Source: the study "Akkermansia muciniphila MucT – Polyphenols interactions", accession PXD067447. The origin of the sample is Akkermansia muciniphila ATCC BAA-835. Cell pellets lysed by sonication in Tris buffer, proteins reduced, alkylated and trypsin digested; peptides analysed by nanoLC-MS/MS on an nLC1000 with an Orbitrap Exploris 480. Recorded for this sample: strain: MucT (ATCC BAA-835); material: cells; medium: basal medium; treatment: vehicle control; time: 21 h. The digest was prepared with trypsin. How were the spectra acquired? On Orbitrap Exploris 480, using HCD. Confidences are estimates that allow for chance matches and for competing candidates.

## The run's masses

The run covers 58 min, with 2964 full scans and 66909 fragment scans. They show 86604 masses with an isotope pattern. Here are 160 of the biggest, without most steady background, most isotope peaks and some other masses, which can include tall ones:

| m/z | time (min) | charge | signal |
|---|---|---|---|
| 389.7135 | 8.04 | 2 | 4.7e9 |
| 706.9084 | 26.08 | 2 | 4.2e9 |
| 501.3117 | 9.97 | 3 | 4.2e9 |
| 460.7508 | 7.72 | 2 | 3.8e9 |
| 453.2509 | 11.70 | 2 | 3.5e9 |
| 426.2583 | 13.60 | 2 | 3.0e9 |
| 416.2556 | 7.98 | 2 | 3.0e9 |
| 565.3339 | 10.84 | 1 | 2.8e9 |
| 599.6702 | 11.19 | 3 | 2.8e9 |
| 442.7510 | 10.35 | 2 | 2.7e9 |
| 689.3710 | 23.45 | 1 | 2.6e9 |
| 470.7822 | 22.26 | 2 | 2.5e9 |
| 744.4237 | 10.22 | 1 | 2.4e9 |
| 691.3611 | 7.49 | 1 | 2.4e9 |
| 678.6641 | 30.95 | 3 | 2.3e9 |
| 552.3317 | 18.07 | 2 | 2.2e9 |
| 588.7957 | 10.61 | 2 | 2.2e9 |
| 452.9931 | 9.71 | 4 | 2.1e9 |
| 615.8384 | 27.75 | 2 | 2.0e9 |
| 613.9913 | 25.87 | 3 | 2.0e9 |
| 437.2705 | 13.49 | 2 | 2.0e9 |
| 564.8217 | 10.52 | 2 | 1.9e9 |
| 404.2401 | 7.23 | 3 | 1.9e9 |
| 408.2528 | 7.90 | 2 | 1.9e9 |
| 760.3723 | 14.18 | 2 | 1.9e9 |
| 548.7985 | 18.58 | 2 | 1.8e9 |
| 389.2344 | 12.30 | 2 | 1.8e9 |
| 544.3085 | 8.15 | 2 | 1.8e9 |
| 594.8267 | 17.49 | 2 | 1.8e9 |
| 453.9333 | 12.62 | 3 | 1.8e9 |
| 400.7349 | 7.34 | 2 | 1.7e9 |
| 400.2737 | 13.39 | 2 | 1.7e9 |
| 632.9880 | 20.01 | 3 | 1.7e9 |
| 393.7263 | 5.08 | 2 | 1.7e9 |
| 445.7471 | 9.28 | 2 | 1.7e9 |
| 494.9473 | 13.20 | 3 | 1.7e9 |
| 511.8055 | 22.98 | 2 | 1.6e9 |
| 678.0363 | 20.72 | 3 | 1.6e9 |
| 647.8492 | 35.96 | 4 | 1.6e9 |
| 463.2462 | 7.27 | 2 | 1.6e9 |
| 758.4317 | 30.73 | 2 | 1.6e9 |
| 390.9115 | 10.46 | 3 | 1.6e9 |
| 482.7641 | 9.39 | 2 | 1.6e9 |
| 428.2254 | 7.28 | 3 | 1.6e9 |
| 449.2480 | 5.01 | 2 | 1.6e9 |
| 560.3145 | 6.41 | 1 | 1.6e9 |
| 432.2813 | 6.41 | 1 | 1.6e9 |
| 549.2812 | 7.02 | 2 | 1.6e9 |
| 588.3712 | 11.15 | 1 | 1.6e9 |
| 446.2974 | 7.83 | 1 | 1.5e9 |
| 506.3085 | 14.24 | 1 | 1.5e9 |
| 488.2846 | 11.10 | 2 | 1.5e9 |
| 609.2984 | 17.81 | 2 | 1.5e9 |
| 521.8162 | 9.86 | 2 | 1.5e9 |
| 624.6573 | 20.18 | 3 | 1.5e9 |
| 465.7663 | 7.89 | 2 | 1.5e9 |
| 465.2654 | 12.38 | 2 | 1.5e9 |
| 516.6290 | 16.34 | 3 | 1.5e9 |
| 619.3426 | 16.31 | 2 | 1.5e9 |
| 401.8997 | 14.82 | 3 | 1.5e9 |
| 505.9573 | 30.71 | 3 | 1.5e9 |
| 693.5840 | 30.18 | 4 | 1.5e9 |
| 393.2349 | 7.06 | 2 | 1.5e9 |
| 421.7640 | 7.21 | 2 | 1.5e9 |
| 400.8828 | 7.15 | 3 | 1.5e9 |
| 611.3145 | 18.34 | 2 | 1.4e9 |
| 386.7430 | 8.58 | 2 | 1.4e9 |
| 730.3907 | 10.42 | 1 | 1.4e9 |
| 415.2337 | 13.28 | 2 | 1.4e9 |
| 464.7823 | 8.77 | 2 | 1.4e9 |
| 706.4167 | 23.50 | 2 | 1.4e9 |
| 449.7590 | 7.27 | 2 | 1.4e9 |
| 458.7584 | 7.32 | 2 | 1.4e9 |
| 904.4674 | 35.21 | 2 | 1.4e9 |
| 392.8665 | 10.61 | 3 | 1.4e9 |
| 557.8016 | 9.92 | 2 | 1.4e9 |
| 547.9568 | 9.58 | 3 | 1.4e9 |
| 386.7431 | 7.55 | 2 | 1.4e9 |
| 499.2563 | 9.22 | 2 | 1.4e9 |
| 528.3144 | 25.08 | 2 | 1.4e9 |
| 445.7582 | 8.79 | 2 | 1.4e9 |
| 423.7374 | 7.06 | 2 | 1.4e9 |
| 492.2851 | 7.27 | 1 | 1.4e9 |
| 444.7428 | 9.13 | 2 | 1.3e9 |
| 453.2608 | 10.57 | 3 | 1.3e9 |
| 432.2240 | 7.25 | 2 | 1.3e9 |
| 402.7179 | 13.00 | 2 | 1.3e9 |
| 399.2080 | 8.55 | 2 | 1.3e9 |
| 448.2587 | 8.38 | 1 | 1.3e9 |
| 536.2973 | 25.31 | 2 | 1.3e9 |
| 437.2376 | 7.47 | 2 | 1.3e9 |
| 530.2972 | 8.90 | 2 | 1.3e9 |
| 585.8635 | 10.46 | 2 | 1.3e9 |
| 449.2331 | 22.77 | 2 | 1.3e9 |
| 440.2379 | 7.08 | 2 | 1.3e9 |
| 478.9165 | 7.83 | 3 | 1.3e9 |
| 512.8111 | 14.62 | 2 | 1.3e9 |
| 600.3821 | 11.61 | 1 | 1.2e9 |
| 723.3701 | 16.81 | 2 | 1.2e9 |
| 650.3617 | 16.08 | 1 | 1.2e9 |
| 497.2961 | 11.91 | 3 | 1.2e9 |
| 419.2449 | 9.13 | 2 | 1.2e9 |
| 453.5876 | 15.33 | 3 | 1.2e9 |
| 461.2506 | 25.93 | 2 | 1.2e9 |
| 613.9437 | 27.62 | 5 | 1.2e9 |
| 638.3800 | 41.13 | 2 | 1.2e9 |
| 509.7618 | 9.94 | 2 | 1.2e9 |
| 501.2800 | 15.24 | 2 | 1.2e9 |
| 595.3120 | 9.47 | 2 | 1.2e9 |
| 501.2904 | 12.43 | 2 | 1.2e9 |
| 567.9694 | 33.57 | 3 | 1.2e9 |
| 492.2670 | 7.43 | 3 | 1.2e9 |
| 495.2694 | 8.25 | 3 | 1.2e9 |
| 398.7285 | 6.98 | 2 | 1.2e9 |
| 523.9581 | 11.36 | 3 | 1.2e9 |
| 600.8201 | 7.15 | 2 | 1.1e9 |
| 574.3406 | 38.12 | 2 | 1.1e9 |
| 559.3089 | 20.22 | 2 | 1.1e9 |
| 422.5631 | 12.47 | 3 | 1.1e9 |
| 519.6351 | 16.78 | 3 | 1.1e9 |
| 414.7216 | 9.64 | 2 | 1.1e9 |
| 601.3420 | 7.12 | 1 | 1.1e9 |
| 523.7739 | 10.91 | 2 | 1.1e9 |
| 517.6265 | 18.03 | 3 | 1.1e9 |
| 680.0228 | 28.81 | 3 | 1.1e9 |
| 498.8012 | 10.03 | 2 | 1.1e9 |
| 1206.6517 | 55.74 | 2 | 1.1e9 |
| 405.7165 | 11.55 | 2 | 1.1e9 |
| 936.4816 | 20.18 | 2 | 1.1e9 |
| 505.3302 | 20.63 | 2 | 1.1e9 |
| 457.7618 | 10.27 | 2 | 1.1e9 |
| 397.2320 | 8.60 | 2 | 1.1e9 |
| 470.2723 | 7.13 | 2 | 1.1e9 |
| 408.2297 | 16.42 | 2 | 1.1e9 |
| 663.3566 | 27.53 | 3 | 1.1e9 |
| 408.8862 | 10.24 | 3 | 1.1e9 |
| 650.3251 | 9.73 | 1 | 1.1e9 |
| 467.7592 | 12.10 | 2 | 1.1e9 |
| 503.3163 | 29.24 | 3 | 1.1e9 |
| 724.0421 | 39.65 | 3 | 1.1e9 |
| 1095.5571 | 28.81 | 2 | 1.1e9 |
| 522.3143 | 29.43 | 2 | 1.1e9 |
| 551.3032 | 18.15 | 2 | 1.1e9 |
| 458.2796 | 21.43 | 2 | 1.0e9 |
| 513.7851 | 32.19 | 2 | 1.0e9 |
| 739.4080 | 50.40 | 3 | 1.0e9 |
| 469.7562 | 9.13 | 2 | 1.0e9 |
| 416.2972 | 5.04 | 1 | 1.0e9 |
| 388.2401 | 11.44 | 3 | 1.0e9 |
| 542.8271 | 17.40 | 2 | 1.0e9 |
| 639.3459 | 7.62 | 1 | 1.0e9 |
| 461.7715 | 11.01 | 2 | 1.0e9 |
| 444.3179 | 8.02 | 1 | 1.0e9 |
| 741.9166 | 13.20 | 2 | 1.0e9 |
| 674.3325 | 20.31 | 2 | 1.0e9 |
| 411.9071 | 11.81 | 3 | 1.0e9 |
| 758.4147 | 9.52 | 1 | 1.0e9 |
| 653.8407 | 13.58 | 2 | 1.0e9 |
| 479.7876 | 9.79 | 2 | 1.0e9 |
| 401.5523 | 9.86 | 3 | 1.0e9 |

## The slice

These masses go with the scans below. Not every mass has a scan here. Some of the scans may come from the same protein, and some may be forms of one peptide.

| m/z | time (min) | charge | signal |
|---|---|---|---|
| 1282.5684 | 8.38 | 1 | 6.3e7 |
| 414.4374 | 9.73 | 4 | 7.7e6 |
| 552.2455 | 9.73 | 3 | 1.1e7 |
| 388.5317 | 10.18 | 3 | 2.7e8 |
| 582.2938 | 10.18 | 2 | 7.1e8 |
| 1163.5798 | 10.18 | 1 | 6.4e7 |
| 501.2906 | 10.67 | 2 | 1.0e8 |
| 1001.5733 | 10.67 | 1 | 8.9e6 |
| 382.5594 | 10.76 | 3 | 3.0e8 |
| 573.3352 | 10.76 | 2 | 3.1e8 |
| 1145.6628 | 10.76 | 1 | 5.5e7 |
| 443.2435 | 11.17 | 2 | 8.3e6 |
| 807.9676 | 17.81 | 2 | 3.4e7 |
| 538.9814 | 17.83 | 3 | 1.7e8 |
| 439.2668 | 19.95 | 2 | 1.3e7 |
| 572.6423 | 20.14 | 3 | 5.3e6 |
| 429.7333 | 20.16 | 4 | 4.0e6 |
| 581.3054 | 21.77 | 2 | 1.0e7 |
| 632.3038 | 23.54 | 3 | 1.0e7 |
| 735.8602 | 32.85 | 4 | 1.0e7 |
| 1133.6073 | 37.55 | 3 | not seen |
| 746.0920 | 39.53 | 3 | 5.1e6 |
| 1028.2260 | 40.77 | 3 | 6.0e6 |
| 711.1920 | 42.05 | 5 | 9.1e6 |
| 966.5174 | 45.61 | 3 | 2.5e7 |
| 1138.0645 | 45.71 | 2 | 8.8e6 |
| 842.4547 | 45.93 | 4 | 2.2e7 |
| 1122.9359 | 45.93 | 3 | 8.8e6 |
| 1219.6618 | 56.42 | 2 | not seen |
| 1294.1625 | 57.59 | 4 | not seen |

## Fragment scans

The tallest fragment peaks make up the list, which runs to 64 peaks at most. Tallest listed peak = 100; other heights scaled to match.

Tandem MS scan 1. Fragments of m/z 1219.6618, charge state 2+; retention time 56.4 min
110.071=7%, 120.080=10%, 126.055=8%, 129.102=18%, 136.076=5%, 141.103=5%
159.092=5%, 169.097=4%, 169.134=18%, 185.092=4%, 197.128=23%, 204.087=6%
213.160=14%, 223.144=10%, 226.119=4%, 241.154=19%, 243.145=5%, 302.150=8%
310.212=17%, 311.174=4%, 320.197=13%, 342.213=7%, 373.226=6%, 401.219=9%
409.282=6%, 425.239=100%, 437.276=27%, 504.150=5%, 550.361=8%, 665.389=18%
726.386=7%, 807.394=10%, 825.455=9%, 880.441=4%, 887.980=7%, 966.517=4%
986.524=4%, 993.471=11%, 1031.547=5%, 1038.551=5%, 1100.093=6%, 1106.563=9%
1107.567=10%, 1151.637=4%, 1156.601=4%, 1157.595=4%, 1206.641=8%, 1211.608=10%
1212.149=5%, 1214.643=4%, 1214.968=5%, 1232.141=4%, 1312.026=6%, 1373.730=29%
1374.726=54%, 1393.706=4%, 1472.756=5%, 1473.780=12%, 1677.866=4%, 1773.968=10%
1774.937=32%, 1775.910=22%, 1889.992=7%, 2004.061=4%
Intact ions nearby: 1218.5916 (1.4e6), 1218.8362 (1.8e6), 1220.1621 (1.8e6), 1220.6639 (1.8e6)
Best hit: none found

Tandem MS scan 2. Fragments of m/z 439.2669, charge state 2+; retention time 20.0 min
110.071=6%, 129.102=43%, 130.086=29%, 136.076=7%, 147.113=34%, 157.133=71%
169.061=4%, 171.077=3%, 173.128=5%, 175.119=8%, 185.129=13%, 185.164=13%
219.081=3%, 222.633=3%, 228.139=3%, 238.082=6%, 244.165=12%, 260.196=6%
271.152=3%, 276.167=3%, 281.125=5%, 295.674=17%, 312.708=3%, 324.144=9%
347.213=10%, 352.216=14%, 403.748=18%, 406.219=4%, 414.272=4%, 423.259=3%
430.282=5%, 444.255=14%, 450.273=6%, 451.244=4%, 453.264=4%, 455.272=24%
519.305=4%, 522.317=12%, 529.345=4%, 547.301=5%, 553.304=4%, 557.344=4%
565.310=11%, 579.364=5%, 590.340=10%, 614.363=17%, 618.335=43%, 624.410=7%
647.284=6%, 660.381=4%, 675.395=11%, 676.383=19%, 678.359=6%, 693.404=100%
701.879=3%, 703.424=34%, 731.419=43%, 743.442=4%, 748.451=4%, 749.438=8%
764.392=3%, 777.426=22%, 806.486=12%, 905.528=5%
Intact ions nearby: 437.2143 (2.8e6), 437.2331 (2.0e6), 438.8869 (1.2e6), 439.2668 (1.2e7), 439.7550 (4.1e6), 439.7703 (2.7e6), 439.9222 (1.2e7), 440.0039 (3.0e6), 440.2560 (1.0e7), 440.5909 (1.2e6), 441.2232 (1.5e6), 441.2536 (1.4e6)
Best hit: AINRYLK
Probability: 99%
Peak labels:
- y1-18, 129.102
- y1-17, 130.086
- imm Y, 136.076
- y1, 147.113
- a2, 157.133
- b2, 185.129
- b4(2+), 228.139
- y2, 260.196
- int. NR, 271.152
- y6(2+), 403.748
- y3, 423.259
- b4, 455.272
- int. INRY, 547.301
- y4, 579.364
- a5, 590.340
- b5, 618.335
- y5-17, 676.383
- y5, 693.404
- a6, 703.424
- b6, 731.419
- y6, 806.486

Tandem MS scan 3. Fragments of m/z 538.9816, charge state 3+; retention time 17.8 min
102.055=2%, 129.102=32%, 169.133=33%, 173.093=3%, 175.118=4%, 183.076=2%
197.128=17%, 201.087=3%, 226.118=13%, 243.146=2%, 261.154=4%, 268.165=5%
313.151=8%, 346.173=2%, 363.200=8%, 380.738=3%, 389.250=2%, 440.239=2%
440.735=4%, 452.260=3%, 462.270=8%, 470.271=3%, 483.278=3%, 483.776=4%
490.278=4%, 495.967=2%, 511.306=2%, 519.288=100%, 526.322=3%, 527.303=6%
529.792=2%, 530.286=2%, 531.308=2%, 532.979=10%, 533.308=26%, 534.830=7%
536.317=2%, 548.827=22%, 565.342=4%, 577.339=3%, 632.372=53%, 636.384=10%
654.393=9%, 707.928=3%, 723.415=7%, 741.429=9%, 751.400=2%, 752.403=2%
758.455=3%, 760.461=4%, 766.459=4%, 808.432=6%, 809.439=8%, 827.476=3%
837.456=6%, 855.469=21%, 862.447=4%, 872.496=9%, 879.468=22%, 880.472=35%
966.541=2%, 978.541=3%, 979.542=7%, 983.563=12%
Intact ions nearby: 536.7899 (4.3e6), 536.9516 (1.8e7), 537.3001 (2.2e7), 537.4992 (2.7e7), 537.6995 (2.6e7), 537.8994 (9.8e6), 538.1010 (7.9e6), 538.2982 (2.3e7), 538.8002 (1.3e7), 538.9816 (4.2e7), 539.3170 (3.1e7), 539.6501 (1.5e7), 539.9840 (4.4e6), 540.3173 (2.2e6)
Best hit: EALRLASNKLGVSTR
Probability: 99%
Peak labels:
- a1, 102.055
- a2, 173.093
- y1, 175.118
- b2-18, 183.076
- b2, 201.087
- int. NK, 243.146
- y3-17, 346.173
- y3, 363.200
- y7(2+), 380.738
- b4-18, 452.260
- y4, 462.270
- b4, 470.271
- b9-18(2+), 483.278
- b9-17(2+), 483.776
- y14(3+), 495.967
- y5, 519.288
- precursor-18(3+), 532.979
- precursor-17(3+), 533.308
- b10(2+), 548.827
- b5-18, 565.342
- b11(2+), 577.339
- y6, 632.372
- b6-18, 636.384
- b6, 654.393
- y13(2+), 707.928
- b7-18, 723.415
- b7, 741.429
- y7, 760.461
- a8, 827.476
- b8-18, 837.456
- b8, 855.469
- b9-17, 966.541
- b9, 983.563

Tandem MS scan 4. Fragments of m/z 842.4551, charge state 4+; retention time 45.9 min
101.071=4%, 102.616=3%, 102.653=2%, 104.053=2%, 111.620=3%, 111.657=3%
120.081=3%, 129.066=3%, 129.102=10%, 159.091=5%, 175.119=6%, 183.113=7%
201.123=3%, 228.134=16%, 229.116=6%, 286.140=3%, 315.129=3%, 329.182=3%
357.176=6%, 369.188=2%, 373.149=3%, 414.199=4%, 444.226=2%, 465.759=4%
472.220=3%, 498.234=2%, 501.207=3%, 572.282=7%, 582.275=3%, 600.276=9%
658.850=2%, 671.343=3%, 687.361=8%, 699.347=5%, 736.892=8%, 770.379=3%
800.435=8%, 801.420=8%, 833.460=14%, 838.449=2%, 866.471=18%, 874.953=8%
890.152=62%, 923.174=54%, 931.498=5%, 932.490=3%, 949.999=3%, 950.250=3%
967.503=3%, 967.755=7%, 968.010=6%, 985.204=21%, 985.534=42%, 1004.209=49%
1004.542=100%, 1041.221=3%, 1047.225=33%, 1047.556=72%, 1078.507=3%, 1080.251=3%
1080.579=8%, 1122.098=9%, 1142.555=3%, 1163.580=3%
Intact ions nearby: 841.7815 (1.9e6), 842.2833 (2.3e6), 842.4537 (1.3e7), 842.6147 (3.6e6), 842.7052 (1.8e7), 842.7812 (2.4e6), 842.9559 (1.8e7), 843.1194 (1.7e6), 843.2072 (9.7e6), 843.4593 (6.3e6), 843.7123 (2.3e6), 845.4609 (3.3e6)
Best hit: GAVEGWVAVVRPGNILFEVGGVTESQAREALR
Probability: 99%
Peak labels:
- a2, 101.071
- imm F, 120.081
- b2, 129.066
- imm W, 159.091
- y1, 175.119
- int. VT-18, 183.113
- int. VT, 201.123
- b3, 228.134
- int. VE, 229.116
- int. VEG, 286.140
- a4, 329.182
- b4, 357.176
- int. EGW, 373.149
- b5, 414.199
- y8(2+), 465.759
- int. VEGW, 472.220
- y10-17(2+), 572.282
- b6-18, 582.275
- b6, 600.276
- y12(2+), 658.850
- y13(2+), 687.361
- b7, 699.347
- y14(2+), 736.892
- b8, 770.379
- y22(3+), 800.435
- y15(2+), 801.420
- y23(3+), 833.460
- y24(3+), 866.471
- y16(2+), 874.953
- y25(3+), 890.152
- y26(3+), 923.174
- y17(2+), 931.498
- y27(3+), 985.204
- y27(3+) iso1, 985.534
- y28(3+), 1004.209
- y28(3+) iso1, 1004.542
- y29(3+), 1047.225
- y29(3+) iso1, 1047.556
- y30(3+), 1080.251
- y30(3+) iso1, 1080.579
- y21(2+), 1122.098

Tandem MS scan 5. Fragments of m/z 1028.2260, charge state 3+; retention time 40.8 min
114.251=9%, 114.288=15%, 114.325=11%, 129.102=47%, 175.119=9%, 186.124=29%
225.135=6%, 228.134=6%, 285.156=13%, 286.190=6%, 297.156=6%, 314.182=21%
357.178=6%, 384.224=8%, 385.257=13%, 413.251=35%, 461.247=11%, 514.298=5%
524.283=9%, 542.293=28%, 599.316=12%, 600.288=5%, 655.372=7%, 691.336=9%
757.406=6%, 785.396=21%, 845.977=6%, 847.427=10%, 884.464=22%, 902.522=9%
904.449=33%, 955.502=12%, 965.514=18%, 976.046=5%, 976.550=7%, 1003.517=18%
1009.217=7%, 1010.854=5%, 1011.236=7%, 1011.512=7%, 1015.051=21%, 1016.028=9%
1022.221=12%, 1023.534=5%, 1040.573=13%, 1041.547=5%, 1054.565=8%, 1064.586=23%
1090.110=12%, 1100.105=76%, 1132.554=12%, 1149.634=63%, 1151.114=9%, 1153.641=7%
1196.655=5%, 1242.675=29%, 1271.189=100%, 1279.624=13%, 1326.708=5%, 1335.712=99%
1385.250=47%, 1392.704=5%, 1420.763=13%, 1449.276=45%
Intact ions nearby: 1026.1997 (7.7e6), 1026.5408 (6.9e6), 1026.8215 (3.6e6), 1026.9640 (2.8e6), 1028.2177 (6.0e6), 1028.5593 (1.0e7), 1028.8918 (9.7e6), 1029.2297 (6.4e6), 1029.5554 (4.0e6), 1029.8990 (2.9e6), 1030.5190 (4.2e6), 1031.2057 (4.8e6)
Best hit: GKGAVEGWVAVVRPGNILFEVGGVTESQAR
Probability: 90%
Peak labels:
- y1, 175.119
- b2, 186.124
- b3-18, 225.135
- int. NI, 228.134
- int. GNI, 285.156
- a4, 286.190
- b4-17, 297.156
- b4, 314.182
- int. GAVE, 357.178
- a5, 385.257
- b5, 413.251
- y4, 461.247
- a6, 514.298
- b6-18, 524.283
- b6, 542.293
- b7, 599.316
- b13(2+), 655.372
- y6, 691.336
- b8, 785.396
- b17(2+), 845.977
- y8, 847.427
- b9, 884.464
- b18(2+), 902.522
- y9, 904.449
- b10, 955.502
- y18(2+), 965.514
- b19(2+), 976.046
- b19(2+) iso1, 976.550
- y10, 1003.517
- y29(3+), 1009.217
- y19(2+), 1015.051
- precursor-18(3+), 1022.221
- b20(2+), 1040.573
- b11, 1054.565
- y20(2+), 1064.586
- b21(2+), 1090.110
- y21(2+), 1100.105
- y11, 1132.554
- y22(2+), 1149.634
- b12, 1153.641
- b24(2+), 1196.655
- y23(2+), 1242.675
- y24(2+), 1271.189
- y12, 1279.624
- y25-18(2+), 1326.708
- y25(2+), 1335.712
- y26(2+), 1385.250
- y13, 1392.704
- y27(2+), 1420.763
- y28(2+), 1449.276

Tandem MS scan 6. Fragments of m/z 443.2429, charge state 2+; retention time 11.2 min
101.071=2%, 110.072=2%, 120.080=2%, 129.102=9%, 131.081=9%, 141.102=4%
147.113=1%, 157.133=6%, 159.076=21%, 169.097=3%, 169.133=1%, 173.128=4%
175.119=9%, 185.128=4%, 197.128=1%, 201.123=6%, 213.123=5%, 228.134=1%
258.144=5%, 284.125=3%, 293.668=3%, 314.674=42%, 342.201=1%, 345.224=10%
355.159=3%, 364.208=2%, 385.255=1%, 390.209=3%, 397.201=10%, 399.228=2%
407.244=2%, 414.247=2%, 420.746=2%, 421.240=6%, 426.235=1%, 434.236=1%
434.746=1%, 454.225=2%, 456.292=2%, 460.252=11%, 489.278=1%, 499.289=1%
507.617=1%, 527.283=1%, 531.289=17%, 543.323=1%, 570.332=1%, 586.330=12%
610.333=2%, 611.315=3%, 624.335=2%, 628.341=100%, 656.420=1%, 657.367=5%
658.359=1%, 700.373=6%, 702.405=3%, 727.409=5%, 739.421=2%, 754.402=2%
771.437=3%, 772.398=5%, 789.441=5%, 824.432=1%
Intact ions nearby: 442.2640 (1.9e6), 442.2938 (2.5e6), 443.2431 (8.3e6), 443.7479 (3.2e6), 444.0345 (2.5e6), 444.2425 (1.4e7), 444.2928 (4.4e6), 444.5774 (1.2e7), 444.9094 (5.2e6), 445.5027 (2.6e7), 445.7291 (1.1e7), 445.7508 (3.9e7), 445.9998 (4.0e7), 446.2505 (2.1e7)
Best hit: SAVPADAVR
Probability: 99%
Peak labels:
- a2, 131.081
- int. PA-28, 141.102
- b2, 159.076
- int. PA, 169.097
- int. VP-28, 169.133
- y1, 175.119
- int. VP, 197.128
- b3, 258.144
- int. PAD, 284.125
- y6(2+), 314.674
- y3, 345.224
- int. PADA, 355.159
- y7(2+), 364.208
- b5, 426.235
- precursor-18(2+), 434.236
- y4, 460.252
- y5, 531.289
- y6-18, 610.333
- y6-17, 611.315
- y6, 628.341
- y7, 727.409

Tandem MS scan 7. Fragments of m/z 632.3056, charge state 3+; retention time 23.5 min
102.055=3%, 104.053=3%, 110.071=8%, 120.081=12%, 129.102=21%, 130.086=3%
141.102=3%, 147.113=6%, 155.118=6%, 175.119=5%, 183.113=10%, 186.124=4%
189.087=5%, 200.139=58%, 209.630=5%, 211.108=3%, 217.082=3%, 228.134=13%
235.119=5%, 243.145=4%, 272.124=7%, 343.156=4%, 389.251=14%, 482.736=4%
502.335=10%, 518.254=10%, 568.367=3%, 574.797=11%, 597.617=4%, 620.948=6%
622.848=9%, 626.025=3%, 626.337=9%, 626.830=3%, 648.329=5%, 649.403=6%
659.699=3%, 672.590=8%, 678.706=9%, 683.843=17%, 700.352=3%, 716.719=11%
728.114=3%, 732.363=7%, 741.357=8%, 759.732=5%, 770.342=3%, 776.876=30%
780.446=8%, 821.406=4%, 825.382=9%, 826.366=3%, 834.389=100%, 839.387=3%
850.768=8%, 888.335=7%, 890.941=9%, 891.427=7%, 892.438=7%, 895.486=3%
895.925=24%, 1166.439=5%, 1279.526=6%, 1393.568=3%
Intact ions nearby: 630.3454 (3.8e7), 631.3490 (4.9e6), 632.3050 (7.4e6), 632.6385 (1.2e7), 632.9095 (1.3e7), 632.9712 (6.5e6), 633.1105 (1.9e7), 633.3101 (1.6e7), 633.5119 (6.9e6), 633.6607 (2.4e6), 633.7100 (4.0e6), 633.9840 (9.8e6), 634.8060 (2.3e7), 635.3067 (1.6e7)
Best hit: NLDADDREADMFIGGKK
Probability: 99%
Peak labels:
- imm E, 102.055
- imm M, 104.053
- imm F, 120.081
- y1-18, 129.102
- y1-17, 130.086
- y1, 147.113
- int. GK, 186.124
- a2, 200.139
- b2-17, 211.108
- b2, 228.134
- int. GGK, 243.145
- y4, 389.251
- y5, 502.335
- y14(3+), 518.254
- y6, 649.403
- y12(2+), 683.843
- y13(2+), 741.357
- y14(2+), 776.876
- y7, 780.446
- y15-18(2+), 825.382
- y15(2+), 834.389
- b12, 1393.568

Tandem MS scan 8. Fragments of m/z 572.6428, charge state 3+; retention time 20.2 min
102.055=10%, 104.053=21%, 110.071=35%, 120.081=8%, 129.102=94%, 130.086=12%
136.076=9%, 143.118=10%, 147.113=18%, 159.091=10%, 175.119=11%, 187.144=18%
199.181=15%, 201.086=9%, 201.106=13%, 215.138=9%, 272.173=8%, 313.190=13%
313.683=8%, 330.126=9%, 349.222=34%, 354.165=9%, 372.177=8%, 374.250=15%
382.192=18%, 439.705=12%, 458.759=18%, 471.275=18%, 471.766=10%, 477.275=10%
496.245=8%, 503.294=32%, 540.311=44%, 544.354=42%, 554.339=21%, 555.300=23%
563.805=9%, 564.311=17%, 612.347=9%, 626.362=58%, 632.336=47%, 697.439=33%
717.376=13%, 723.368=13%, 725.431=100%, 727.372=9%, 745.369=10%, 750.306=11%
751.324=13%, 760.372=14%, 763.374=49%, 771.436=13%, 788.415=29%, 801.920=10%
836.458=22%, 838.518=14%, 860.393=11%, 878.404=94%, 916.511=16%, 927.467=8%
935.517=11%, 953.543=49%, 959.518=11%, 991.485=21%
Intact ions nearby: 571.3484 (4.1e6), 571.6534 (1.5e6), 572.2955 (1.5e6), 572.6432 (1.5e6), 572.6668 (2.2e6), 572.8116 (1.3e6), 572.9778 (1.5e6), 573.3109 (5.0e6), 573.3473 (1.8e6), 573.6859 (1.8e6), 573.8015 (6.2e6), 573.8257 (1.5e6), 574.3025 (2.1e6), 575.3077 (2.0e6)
Best hit: IIRENVLDMEEARK
Probability: 99%
Peak labels:
- imm E, 102.055
- imm M, 104.053
- y1-18, 129.102
- y1-17, 130.086
- y1, 147.113
- a2, 199.181
- int. EA, 201.086
- b5(2+), 313.683
- y3, 374.250
- y6(2+), 382.192
- y7(2+), 439.705
- b8(2+), 477.275
- y8(2+), 496.245
- y4, 503.294
- b5, 626.362
- y5, 632.336
- a6, 697.439
- b6, 725.431
- y12(2+), 745.369
- y6, 763.374
- y13(2+), 801.920
- b7, 838.518
- y7-18, 860.393
- y7, 878.404
- b8, 953.543
- y8, 991.485

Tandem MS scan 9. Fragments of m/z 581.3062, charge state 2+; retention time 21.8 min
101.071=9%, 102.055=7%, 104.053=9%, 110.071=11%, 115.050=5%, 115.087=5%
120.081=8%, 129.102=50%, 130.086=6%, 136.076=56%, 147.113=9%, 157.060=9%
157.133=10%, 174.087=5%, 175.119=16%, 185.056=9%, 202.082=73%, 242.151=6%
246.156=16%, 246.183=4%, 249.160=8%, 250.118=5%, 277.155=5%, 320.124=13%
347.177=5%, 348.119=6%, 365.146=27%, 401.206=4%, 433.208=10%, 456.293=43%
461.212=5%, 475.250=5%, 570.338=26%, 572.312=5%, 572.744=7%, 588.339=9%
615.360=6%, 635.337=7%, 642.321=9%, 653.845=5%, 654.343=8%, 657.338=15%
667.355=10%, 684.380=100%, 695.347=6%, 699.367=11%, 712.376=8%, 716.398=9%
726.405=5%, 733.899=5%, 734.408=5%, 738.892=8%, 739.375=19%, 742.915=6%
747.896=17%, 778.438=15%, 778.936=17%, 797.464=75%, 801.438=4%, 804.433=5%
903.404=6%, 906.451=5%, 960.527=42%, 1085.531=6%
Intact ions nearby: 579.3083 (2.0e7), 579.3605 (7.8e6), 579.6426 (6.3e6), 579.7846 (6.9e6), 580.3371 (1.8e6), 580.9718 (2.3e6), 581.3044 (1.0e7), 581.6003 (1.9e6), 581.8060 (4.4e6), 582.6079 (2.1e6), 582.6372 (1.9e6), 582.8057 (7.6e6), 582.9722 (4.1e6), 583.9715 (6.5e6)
Best hit: SNYLNNPIAR
Probability: 99%
Peak labels:
- imm Y, 136.076
- a2, 174.087
- y1, 175.119
- b2-17, 185.056
- b2, 202.082
- y2, 246.156
- y5-17(2+), 277.155
- b3-17, 348.119
- b3, 365.146
- y4, 456.293
- y5, 570.338
- y6-17, 667.355
- y6, 684.380
- y7, 797.464
- y8, 960.527

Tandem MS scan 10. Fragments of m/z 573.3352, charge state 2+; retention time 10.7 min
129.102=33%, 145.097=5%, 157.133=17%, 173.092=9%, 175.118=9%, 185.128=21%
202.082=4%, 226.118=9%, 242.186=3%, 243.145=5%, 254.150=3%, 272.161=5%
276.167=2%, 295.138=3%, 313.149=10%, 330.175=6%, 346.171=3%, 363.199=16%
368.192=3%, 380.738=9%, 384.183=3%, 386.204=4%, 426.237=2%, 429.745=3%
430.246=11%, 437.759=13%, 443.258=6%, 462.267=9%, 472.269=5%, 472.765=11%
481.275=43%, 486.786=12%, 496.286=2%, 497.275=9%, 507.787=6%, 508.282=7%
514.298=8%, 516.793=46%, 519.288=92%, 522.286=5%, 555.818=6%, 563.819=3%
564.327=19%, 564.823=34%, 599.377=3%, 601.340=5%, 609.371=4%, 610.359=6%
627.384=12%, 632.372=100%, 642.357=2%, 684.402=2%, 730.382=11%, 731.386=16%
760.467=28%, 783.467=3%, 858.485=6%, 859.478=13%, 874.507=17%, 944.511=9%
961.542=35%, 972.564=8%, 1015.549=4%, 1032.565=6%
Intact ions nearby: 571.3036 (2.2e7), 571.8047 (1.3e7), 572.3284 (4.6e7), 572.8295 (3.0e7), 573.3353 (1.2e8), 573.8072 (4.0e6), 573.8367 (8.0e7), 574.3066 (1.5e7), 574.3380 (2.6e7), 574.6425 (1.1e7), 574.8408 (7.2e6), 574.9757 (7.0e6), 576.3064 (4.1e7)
Compared with scan 3, the neutral mass is about 469.27 Da lighter. The peaks in common include scan 3's y1, y3, y4, y5, y6, y7 and y7(2+). Moved by the same mass: that scan's b6 to 185.128 (b2 here), b7 to 272.161 (b3 here), b8 to 386.204 (b4 here), b9 to 514.298 (b5 here).
Best hit: LASNKLGVSTR
Probability: 99%
Peak labels:
- a2, 157.133
- y1, 175.118
- b2, 185.128
- int. SN, 202.082
- int. KL, 242.186
- int. NK, 243.145
- b3-18, 254.150
- b3, 272.161
- y2, 276.167
- int. SNK, 330.175
- y3-17, 346.171
- y3, 363.199
- b4-18, 368.192
- y7(2+), 380.738
- b4, 386.204
- y8(2+), 437.759
- int. SNKL, 443.258
- y4, 462.267
- y9-18(2+), 472.269
- y9-17(2+), 472.765
- y9(2+), 481.275
- b5-18, 496.286
- b5-17, 497.275
- y10-18(2+), 507.787
- y10-17(2+), 508.282
- b5, 514.298
- y10(2+), 516.793
- y5, 519.288
- precursor-18(2+), 564.327
- precursor-17(2+), 564.823
- b6-18, 609.371
- b6-17, 610.359
- b6, 627.384
- y6, 632.372
- b7, 684.402
- y7, 760.467
- b8, 783.467
- y8, 874.507
- y9-17, 944.511
- y9, 961.542
- y10-17, 1015.549

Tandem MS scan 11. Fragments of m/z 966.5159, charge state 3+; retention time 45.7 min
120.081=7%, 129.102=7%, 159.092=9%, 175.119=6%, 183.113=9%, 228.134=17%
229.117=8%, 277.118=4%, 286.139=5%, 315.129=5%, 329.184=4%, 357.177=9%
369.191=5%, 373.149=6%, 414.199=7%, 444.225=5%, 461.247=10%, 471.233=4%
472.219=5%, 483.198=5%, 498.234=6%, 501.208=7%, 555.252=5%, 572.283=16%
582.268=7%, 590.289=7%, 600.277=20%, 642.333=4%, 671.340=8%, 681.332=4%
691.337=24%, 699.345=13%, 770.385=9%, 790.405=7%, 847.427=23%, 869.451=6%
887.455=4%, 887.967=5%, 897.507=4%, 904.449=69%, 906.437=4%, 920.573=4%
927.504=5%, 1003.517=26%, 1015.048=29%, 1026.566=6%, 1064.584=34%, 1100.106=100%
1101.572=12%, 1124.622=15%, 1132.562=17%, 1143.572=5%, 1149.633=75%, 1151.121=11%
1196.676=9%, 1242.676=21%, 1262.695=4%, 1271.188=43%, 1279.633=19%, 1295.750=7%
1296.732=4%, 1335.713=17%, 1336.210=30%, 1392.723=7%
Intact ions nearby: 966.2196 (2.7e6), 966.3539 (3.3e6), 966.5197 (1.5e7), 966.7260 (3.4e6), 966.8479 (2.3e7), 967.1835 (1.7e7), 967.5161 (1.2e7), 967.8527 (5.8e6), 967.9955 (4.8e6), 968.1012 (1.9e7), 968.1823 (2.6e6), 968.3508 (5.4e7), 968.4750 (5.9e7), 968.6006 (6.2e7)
Compared with scan 5, the neutral mass is about 185.13 Da lighter. The peaks in common include scan 5's y12, y19(2+), y20(2+), y21(2+), y22(2+), y23(2+), y24(2+) and y25(2+). Moved by the same mass: that scan's b8 to 600.277 (b6 here), b9 to 699.345 (b7 here), b10 to 770.385 (b8 here), b11 to 869.451 (b9 here).
Best hit: GAVEGWVAVVRPGNILFEVGGVTESQAR
Probability: 99%
Peak labels:
- imm F, 120.081
- imm W, 159.092
- y1, 175.119
- b3, 228.134
- int. VE, 229.117
- int. FE, 277.118
- int. VEG, 286.139
- a4, 329.184
- b4, 357.177
- int. EGW, 373.149
- b5, 414.199
- y4-17, 444.225
- y4, 461.247
- int. VEGW, 472.219
- y5-18, 572.283
- b6-18, 582.268
- y5, 590.289
- b6, 600.277
- b7-18, 681.332
- y6, 691.337
- b7, 699.345
- b8, 770.385
- y7, 790.405
- y8, 847.427
- b9, 869.451
- y17(2+), 887.455
- y9, 904.449
- y10, 1003.517
- y19(2+), 1015.048
- y20(2+), 1064.584
- y21(2+), 1100.106
- b11, 1124.622
- y11, 1132.562
- y22(2+), 1149.633
- y23(2+), 1242.676
- y24(2+), 1271.188
- y12, 1279.633
- y25(2+), 1335.713
- y25(2+) iso1, 1336.210

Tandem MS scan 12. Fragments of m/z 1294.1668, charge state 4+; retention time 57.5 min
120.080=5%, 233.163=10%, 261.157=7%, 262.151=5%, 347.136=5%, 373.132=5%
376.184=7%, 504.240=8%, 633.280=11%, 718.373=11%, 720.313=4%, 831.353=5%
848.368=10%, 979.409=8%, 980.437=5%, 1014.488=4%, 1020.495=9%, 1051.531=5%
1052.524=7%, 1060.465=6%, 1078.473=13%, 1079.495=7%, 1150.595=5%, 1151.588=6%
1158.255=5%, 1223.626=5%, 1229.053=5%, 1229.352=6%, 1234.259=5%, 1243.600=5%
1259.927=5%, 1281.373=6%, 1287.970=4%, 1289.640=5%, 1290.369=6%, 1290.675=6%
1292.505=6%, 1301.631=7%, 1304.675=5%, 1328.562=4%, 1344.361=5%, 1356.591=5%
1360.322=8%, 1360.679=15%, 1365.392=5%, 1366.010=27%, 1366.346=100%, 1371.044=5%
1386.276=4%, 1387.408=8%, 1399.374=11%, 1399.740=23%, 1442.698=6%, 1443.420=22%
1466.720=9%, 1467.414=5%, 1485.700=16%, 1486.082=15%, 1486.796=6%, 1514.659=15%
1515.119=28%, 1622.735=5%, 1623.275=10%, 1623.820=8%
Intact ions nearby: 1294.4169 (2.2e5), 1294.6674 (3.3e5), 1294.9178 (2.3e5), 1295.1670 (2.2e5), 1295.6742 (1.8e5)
Best hit: no reliable match

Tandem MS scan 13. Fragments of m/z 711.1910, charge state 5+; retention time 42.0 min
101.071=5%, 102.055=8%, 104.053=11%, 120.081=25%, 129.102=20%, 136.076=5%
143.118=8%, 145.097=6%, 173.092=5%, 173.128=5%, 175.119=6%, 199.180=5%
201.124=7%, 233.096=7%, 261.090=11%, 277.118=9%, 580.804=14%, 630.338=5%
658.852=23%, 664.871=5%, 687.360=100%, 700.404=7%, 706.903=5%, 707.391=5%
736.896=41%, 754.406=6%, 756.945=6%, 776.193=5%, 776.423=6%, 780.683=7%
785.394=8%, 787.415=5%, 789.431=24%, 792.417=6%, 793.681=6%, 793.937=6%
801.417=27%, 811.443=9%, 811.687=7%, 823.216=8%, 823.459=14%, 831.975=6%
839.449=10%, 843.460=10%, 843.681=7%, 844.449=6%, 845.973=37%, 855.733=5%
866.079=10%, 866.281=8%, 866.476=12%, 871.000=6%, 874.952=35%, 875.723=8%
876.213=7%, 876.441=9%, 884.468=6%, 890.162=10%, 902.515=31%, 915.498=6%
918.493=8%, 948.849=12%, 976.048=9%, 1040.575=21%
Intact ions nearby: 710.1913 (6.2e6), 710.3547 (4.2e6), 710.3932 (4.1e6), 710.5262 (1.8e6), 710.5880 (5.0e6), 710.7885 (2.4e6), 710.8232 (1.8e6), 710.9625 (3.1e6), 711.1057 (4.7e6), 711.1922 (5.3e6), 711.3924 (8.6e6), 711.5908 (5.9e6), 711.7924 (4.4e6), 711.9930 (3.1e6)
Against scan 4, the neutral mass is about 185.13 Da heavier. Shared peaks include scan 4's y1, y12(2+), y13(2+), y14(2+), y15(2+), y16(2+), y24(3+) and y25(3+). Shifted by that mass: scan 4's b6 to 785.394 (b8 here), b7 to 884.468 (b9 here).
Best hit: GKGAVEGWVAVVRPGNILFEVGGVTESQAREALR
Probability: 90%
Peak labels:
- imm Q, 101.071
- imm E, 102.055
- imm F, 120.081
- int. VT-28, 173.128
- y1, 175.119
- int. VT, 201.124
- int. FE, 277.118
- y10(2+), 580.804
- y11(2+), 630.338
- y12(2+), 658.852
- y13(2+), 687.360
- y14(2+), 736.896
- b8, 785.394
- b16(2+), 789.431
- y15-18(2+), 792.417
- y15(2+), 801.417
- b17(2+), 845.973
- y24(3+), 866.476
- y16(2+), 874.952
- b9, 884.468
- y25(3+), 890.162
- b18(2+), 902.515
- b19(2+), 976.048
- b20(2+), 1040.575

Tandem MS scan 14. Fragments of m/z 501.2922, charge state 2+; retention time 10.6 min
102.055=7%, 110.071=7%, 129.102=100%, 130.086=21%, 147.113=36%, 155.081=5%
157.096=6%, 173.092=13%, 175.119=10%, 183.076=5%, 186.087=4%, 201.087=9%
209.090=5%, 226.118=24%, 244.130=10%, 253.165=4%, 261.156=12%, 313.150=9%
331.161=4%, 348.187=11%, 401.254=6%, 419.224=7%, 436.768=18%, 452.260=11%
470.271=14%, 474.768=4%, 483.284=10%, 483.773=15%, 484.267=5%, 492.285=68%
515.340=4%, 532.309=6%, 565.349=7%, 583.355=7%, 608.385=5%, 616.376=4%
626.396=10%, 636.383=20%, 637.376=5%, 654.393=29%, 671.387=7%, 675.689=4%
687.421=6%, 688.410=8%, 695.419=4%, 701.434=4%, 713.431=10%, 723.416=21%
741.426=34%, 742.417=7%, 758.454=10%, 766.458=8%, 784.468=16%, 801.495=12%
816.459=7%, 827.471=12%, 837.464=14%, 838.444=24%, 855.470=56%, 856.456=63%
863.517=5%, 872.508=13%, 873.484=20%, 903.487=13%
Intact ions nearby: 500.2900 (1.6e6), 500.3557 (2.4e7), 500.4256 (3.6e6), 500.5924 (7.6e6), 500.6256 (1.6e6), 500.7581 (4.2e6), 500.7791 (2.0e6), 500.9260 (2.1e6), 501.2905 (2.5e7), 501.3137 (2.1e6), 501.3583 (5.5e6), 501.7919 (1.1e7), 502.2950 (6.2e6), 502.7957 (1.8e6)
Compared with scan 3, the neutral mass is about 613.35 Da lighter. The peaks in common include scan 3's b2, b4, b6, b7 and b8. Moved by the same mass, divided by the ion's charge: scan 3's y7 to 147.113 (y1 here), y13(2+) to 401.254 (y7(2+) here).
Best hit: EALRLASNK
Probability: 99%
Peak labels:
- a1, 102.055
- y1-18, 129.102
- y1-17, 130.086
- y1, 147.113
- a2, 173.092
- b2-18, 183.076
- b2, 201.087
- y2-17, 244.130
- y2, 261.156
- y3-17, 331.161
- y3, 348.187
- y7(2+), 401.254
- y4, 419.224
- y8(2+), 436.768
- b4-18, 452.260
- b4, 470.271
- precursor-18(2+), 492.285
- y5, 532.309
- b5-18, 565.349
- b5, 583.355
- a6, 626.396
- b6-18, 636.383
- b6, 654.393
- y6-17, 671.387
- y6, 688.410
- a7, 713.431
- b7-18, 723.416
- b7, 741.426
- y7-17, 784.468
- y7, 801.495
- a8, 827.471
- b8-18, 837.464
- b8-17, 838.444
- b8, 855.470

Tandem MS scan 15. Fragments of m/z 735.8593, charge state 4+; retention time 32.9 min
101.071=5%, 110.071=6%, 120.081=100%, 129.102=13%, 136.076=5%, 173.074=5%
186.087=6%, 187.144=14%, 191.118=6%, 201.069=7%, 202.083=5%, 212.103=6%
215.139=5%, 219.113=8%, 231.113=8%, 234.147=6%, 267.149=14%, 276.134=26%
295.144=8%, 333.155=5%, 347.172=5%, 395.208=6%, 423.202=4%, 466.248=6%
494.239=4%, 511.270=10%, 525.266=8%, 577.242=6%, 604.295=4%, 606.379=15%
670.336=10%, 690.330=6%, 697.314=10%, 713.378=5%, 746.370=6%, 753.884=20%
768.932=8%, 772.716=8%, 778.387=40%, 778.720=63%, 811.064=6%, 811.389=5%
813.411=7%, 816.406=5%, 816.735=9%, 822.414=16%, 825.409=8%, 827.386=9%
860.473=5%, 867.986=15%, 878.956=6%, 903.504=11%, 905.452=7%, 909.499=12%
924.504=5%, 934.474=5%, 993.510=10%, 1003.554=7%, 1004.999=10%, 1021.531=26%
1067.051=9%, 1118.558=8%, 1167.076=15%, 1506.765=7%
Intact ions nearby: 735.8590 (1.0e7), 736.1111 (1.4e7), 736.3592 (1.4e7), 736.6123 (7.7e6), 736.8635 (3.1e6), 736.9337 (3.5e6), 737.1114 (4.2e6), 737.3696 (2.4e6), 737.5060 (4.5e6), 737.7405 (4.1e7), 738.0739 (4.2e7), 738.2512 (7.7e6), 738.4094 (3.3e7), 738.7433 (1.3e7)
Best hit: no confident match

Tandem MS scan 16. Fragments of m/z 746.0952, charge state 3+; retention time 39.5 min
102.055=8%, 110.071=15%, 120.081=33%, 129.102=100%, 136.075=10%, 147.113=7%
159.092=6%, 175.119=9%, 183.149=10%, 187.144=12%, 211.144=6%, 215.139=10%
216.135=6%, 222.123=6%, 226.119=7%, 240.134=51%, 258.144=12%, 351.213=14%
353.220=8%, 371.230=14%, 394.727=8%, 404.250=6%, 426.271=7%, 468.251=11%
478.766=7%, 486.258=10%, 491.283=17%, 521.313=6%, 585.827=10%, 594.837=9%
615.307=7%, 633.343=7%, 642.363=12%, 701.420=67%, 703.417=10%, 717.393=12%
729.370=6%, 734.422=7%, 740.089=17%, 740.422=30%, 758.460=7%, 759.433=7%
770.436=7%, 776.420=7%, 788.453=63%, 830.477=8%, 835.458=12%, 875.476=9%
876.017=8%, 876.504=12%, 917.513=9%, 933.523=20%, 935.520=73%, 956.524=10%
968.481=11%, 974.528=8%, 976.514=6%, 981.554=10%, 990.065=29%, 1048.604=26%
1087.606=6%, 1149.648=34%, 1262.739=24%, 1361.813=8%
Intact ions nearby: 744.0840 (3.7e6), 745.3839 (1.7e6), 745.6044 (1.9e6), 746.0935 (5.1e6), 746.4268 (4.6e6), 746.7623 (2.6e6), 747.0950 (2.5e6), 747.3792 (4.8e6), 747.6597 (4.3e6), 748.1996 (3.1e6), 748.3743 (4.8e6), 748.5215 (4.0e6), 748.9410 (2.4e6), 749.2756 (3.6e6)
Best hit: EKLDFNKVLTLFSPISKEK
Probability: 99%
Peak labels:
- a1, 102.055
- imm F, 120.081
- y1-18, 129.102
- y1, 147.113
- int. PI-28, 183.149
- int. LT-28, 187.144
- int. PI, 211.144
- int. LT, 215.139
- int. SK, 216.135
- b2-18, 240.134
- b2, 258.144
- y6(2+), 351.213
- b3-18, 353.220
- b3, 371.230
- y7(2+), 394.727
- y3, 404.250
- int. PISK, 426.271
- b4-18, 468.251
- b8-18(2+), 478.766
- b4, 486.258
- y4, 491.283
- b10-18(2+), 585.827
- b10(2+), 594.837
- b5-18, 615.307
- y6, 701.420
- precursor-18(3+), 740.089
- precursor-17(3+), 740.422
- y7-18, 770.436
- y7, 788.453
- y15(2+), 876.017
- y8-18, 917.513
- y16(2+), 933.523
- y8, 935.520
- b8-18, 956.524
- b8, 974.528
- y17-17(2+), 981.554
- y17(2+), 990.065
- y9, 1048.604
- b9, 1087.606
- y10, 1149.648
- y11, 1262.739
- y12, 1361.813

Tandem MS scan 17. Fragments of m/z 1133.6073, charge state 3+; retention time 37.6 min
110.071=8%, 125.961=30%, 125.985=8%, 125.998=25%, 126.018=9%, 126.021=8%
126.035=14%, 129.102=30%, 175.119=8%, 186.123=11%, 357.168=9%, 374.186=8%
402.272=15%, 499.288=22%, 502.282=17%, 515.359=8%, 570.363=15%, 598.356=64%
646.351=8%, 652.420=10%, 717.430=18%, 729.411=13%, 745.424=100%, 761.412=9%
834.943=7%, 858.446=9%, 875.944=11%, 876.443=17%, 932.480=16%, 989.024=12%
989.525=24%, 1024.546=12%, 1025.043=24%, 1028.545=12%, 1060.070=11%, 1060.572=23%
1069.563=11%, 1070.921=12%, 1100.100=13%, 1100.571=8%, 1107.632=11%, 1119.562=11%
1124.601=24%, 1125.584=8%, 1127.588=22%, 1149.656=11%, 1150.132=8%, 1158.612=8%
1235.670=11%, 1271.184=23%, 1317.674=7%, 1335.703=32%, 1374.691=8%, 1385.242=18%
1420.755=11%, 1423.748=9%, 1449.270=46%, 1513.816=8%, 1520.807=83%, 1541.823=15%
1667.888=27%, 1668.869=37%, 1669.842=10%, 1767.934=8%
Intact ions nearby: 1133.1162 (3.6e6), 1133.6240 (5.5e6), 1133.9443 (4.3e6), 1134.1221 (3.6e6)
Compared with scan 5, this peptide measures about 316.14 Da heavier. The peaks in common include that scan's y1, y21(2+), y24(2+), y25(2+), y26(2+), y27(2+) and y28(2+). Moved by the same mass: scan 5's b5 to 729.411 (b8 here), b6 to 858.446 (b9 here).
Best hit: MGKGKGAVEGWVAVVRPGNILFEVGGVTESQAR
Probability: 90%
Peak labels:
- y1, 175.119
- b4, 374.186
- b5, 502.282
- b8, 729.411
- b9, 858.446
- y31(3+), 1070.921
- y21(2+), 1100.100
- y24(2+), 1271.184
- y25(2+), 1335.703
- y13-18, 1374.691
- y26(2+), 1385.242
- y27(2+), 1420.755
- y28(2+), 1449.270
- y30(2+), 1541.823
Another precursor seems to contribute: KLDAAVFPGMQGGPLMHIIAAK/2 at m/z 1133.12, with y4 402.272, b5 499.288, y5 515.359, b6 598.356, b7 745.424, y11 1107.632, y14 1423.748, y15 1520.807, y16 1667.888

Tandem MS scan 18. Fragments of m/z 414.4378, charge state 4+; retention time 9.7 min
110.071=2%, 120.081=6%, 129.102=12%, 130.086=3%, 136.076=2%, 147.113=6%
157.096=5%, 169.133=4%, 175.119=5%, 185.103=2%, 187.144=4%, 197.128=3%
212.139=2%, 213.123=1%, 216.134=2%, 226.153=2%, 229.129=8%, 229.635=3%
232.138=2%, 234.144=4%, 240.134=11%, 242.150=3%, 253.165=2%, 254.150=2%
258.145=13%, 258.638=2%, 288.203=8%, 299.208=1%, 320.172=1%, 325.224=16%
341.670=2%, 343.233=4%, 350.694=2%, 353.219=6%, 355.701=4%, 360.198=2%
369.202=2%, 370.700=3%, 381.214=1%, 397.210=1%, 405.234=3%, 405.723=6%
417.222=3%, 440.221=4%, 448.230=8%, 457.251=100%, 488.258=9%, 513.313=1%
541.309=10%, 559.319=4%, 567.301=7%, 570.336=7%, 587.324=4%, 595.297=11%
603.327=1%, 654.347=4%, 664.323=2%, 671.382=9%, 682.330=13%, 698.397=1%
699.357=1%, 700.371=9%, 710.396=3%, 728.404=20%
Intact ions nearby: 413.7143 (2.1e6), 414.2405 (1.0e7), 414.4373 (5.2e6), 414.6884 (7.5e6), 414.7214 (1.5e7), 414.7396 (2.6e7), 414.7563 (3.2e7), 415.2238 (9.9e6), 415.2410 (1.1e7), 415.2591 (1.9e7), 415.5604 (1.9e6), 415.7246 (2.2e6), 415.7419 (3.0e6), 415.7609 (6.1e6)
Best hit: KKYMDEDNDFHGR
Probability: 90%
Peak labels:
- imm H, 110.071
- imm F, 120.081
- b2(2+), 129.102
- imm Y, 136.076
- y1, 175.119
- y3(2+), 185.103
- y2, 232.138
- y4(2+), 258.638
- y3, 369.202
Another precursor seems to contribute: VGTIPANR/2 at m/z 414.24, with b2 157.096, b3 258.145, y3 360.198, y4 457.251, y5 570.336, y6 671.382, y7 728.404

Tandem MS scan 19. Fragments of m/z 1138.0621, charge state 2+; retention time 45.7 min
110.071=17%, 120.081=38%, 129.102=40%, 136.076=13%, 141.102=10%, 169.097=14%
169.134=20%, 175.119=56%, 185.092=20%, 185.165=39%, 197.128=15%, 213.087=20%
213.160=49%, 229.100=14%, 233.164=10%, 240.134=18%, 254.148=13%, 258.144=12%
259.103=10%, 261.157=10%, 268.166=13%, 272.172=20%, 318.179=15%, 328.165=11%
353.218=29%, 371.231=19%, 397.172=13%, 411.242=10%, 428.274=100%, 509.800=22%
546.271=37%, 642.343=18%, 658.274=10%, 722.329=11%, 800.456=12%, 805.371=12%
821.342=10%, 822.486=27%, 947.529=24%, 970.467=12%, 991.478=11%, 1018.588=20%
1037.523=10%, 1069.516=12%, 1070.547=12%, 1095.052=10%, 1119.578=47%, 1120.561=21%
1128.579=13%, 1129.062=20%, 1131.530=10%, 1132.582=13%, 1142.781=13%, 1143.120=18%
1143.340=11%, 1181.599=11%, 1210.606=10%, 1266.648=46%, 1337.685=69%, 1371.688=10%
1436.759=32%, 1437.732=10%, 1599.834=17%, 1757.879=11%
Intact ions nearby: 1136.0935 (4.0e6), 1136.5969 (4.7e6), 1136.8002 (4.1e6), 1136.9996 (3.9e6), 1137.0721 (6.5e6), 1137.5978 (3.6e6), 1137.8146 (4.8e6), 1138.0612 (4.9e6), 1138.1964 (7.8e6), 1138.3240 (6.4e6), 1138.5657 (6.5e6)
Best hit: SGNATSGTYVAFGDFGLQVLDR
Probability: 90%
Peak labels:
- imm F, 120.081
- imm Y, 136.076
- y1, 175.119
- b3, 259.103
- int. VAF, 318.179
- b8-18, 658.274
- y7, 800.456
- b9-18, 821.342
- y8, 947.529
- y10, 1119.578
- y11, 1266.648
- y12, 1337.685
- y13, 1436.759
- y14, 1599.834
- y16, 1757.879

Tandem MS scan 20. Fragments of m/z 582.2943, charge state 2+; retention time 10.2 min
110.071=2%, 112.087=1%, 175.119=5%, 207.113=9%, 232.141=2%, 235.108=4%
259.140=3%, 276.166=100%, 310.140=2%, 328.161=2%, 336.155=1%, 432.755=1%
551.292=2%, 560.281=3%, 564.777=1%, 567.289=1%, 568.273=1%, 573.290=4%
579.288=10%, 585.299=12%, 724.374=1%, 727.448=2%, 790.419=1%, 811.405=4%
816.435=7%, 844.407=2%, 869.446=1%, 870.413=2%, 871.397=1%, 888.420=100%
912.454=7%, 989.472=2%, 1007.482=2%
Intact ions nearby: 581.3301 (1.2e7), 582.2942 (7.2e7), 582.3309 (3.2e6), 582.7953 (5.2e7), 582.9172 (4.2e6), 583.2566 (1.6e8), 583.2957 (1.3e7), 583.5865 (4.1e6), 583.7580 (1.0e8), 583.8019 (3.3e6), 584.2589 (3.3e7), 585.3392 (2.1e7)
Best hit: SFTSRPPDTR
Probability: 99%
Peak labels:
- imm R-17, 112.087
- y1, 175.119
- a2, 207.113
- b2, 235.108
- y2-17, 259.140
- y2, 276.166
- int. PPD, 310.140
- b3, 336.155
- a5, 551.292
- y5-18, 567.289
- y5-17, 568.273
- precursor-18(2+), 573.290
- b5, 579.288
- y5, 585.299
- y6-17, 724.374
- y7-17, 811.405
- b8-18, 870.413
- b8-17, 871.397
- b8, 888.420
- y8-17, 912.454
- b9, 989.472

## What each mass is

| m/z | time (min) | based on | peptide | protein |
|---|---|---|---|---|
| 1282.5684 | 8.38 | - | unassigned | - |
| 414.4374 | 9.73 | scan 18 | KKYMDEDNDFHGR | Helicase domain protein (B2ULF3) |
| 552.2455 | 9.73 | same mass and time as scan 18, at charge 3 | KKYMDEDNDFHGR | Helicase domain protein (B2ULF3) |
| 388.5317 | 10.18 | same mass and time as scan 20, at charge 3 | SFTSRPPDTR | rplP |
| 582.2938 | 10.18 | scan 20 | SFTSRPPDTR | rplP |
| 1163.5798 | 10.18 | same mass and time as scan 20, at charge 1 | SFTSRPPDTR | rplP |
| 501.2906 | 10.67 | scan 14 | EALRLASNK | rplP |
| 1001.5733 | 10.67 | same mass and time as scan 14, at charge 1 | EALRLASNK | rplP |
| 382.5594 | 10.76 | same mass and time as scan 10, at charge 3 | LASNKLGVSTR | rplP |
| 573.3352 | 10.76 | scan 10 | LASNKLGVSTR | rplP |
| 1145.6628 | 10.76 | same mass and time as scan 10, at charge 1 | LASNKLGVSTR | rplP |
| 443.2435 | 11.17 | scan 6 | SAVPADAVR | proA |
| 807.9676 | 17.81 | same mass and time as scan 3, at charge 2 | EALRLASNKLGVSTR | rplP |
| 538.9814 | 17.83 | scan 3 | EALRLASNKLGVSTR | rplP |
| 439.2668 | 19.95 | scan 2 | AINRYLK | rplP |
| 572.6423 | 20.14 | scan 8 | IIRENVLDMEEARK | proA |
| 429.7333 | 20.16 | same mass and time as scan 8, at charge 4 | IIRENVLDMEEARK | proA |
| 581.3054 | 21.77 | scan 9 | SNYLNNPIAR | Helicase domain protein (B2ULF3) |
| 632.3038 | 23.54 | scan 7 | NLDADDREADMFIGGKK | Helicase domain protein (B2ULF3) |
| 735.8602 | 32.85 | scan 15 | unassigned | - |
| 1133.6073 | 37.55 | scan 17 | MGKGKGAVEGWVAVVRPGNILFEVGGVTESQAR | rplP |
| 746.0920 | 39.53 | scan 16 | EKLDFNKVLTLFSPISKEK | Helicase domain protein (B2ULF3) |
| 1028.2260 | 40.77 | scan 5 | GKGAVEGWVAVVRPGNILFEVGGVTESQAR | rplP |
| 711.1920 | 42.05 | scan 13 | GKGAVEGWVAVVRPGNILFEVGGVTESQAREALR | rplP |
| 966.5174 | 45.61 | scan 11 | GAVEGWVAVVRPGNILFEVGGVTESQAR | rplP |
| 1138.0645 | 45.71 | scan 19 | SGNATSGTYVAFGDFGLQVLDR | rplP |
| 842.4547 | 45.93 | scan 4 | GAVEGWVAVVRPGNILFEVGGVTESQAREALR | rplP |
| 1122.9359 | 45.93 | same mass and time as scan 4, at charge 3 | GAVEGWVAVVRPGNILFEVGGVTESQAREALR | rplP |
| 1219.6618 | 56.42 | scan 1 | unassigned | - |
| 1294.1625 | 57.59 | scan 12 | unassigned | - |

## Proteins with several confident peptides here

- Scans 2, 3, 4, 5, 10, 11, 13, 14, 17, 19 and 20: 11 peptides of Large ribosomal subunit protein uL16 (rplP, B2UMT2). These scans cover residues 19-40, 54-60 and 74-131 of its 140 residues.
- Scans 6 and 8: 2 peptides of Gamma-glutamyl phosphate reductase (proA, B2UNZ6). These scans cover residues 47-60 and 171-179 of its 429 residues.
- Scans 7, 9, 16 and 18: 4 peptides of Helicase domain protein (Amuc_1519, B2ULF3). These scans cover residues 308-317, 549-561, 626-642 and 754-772 of its 1078 residues.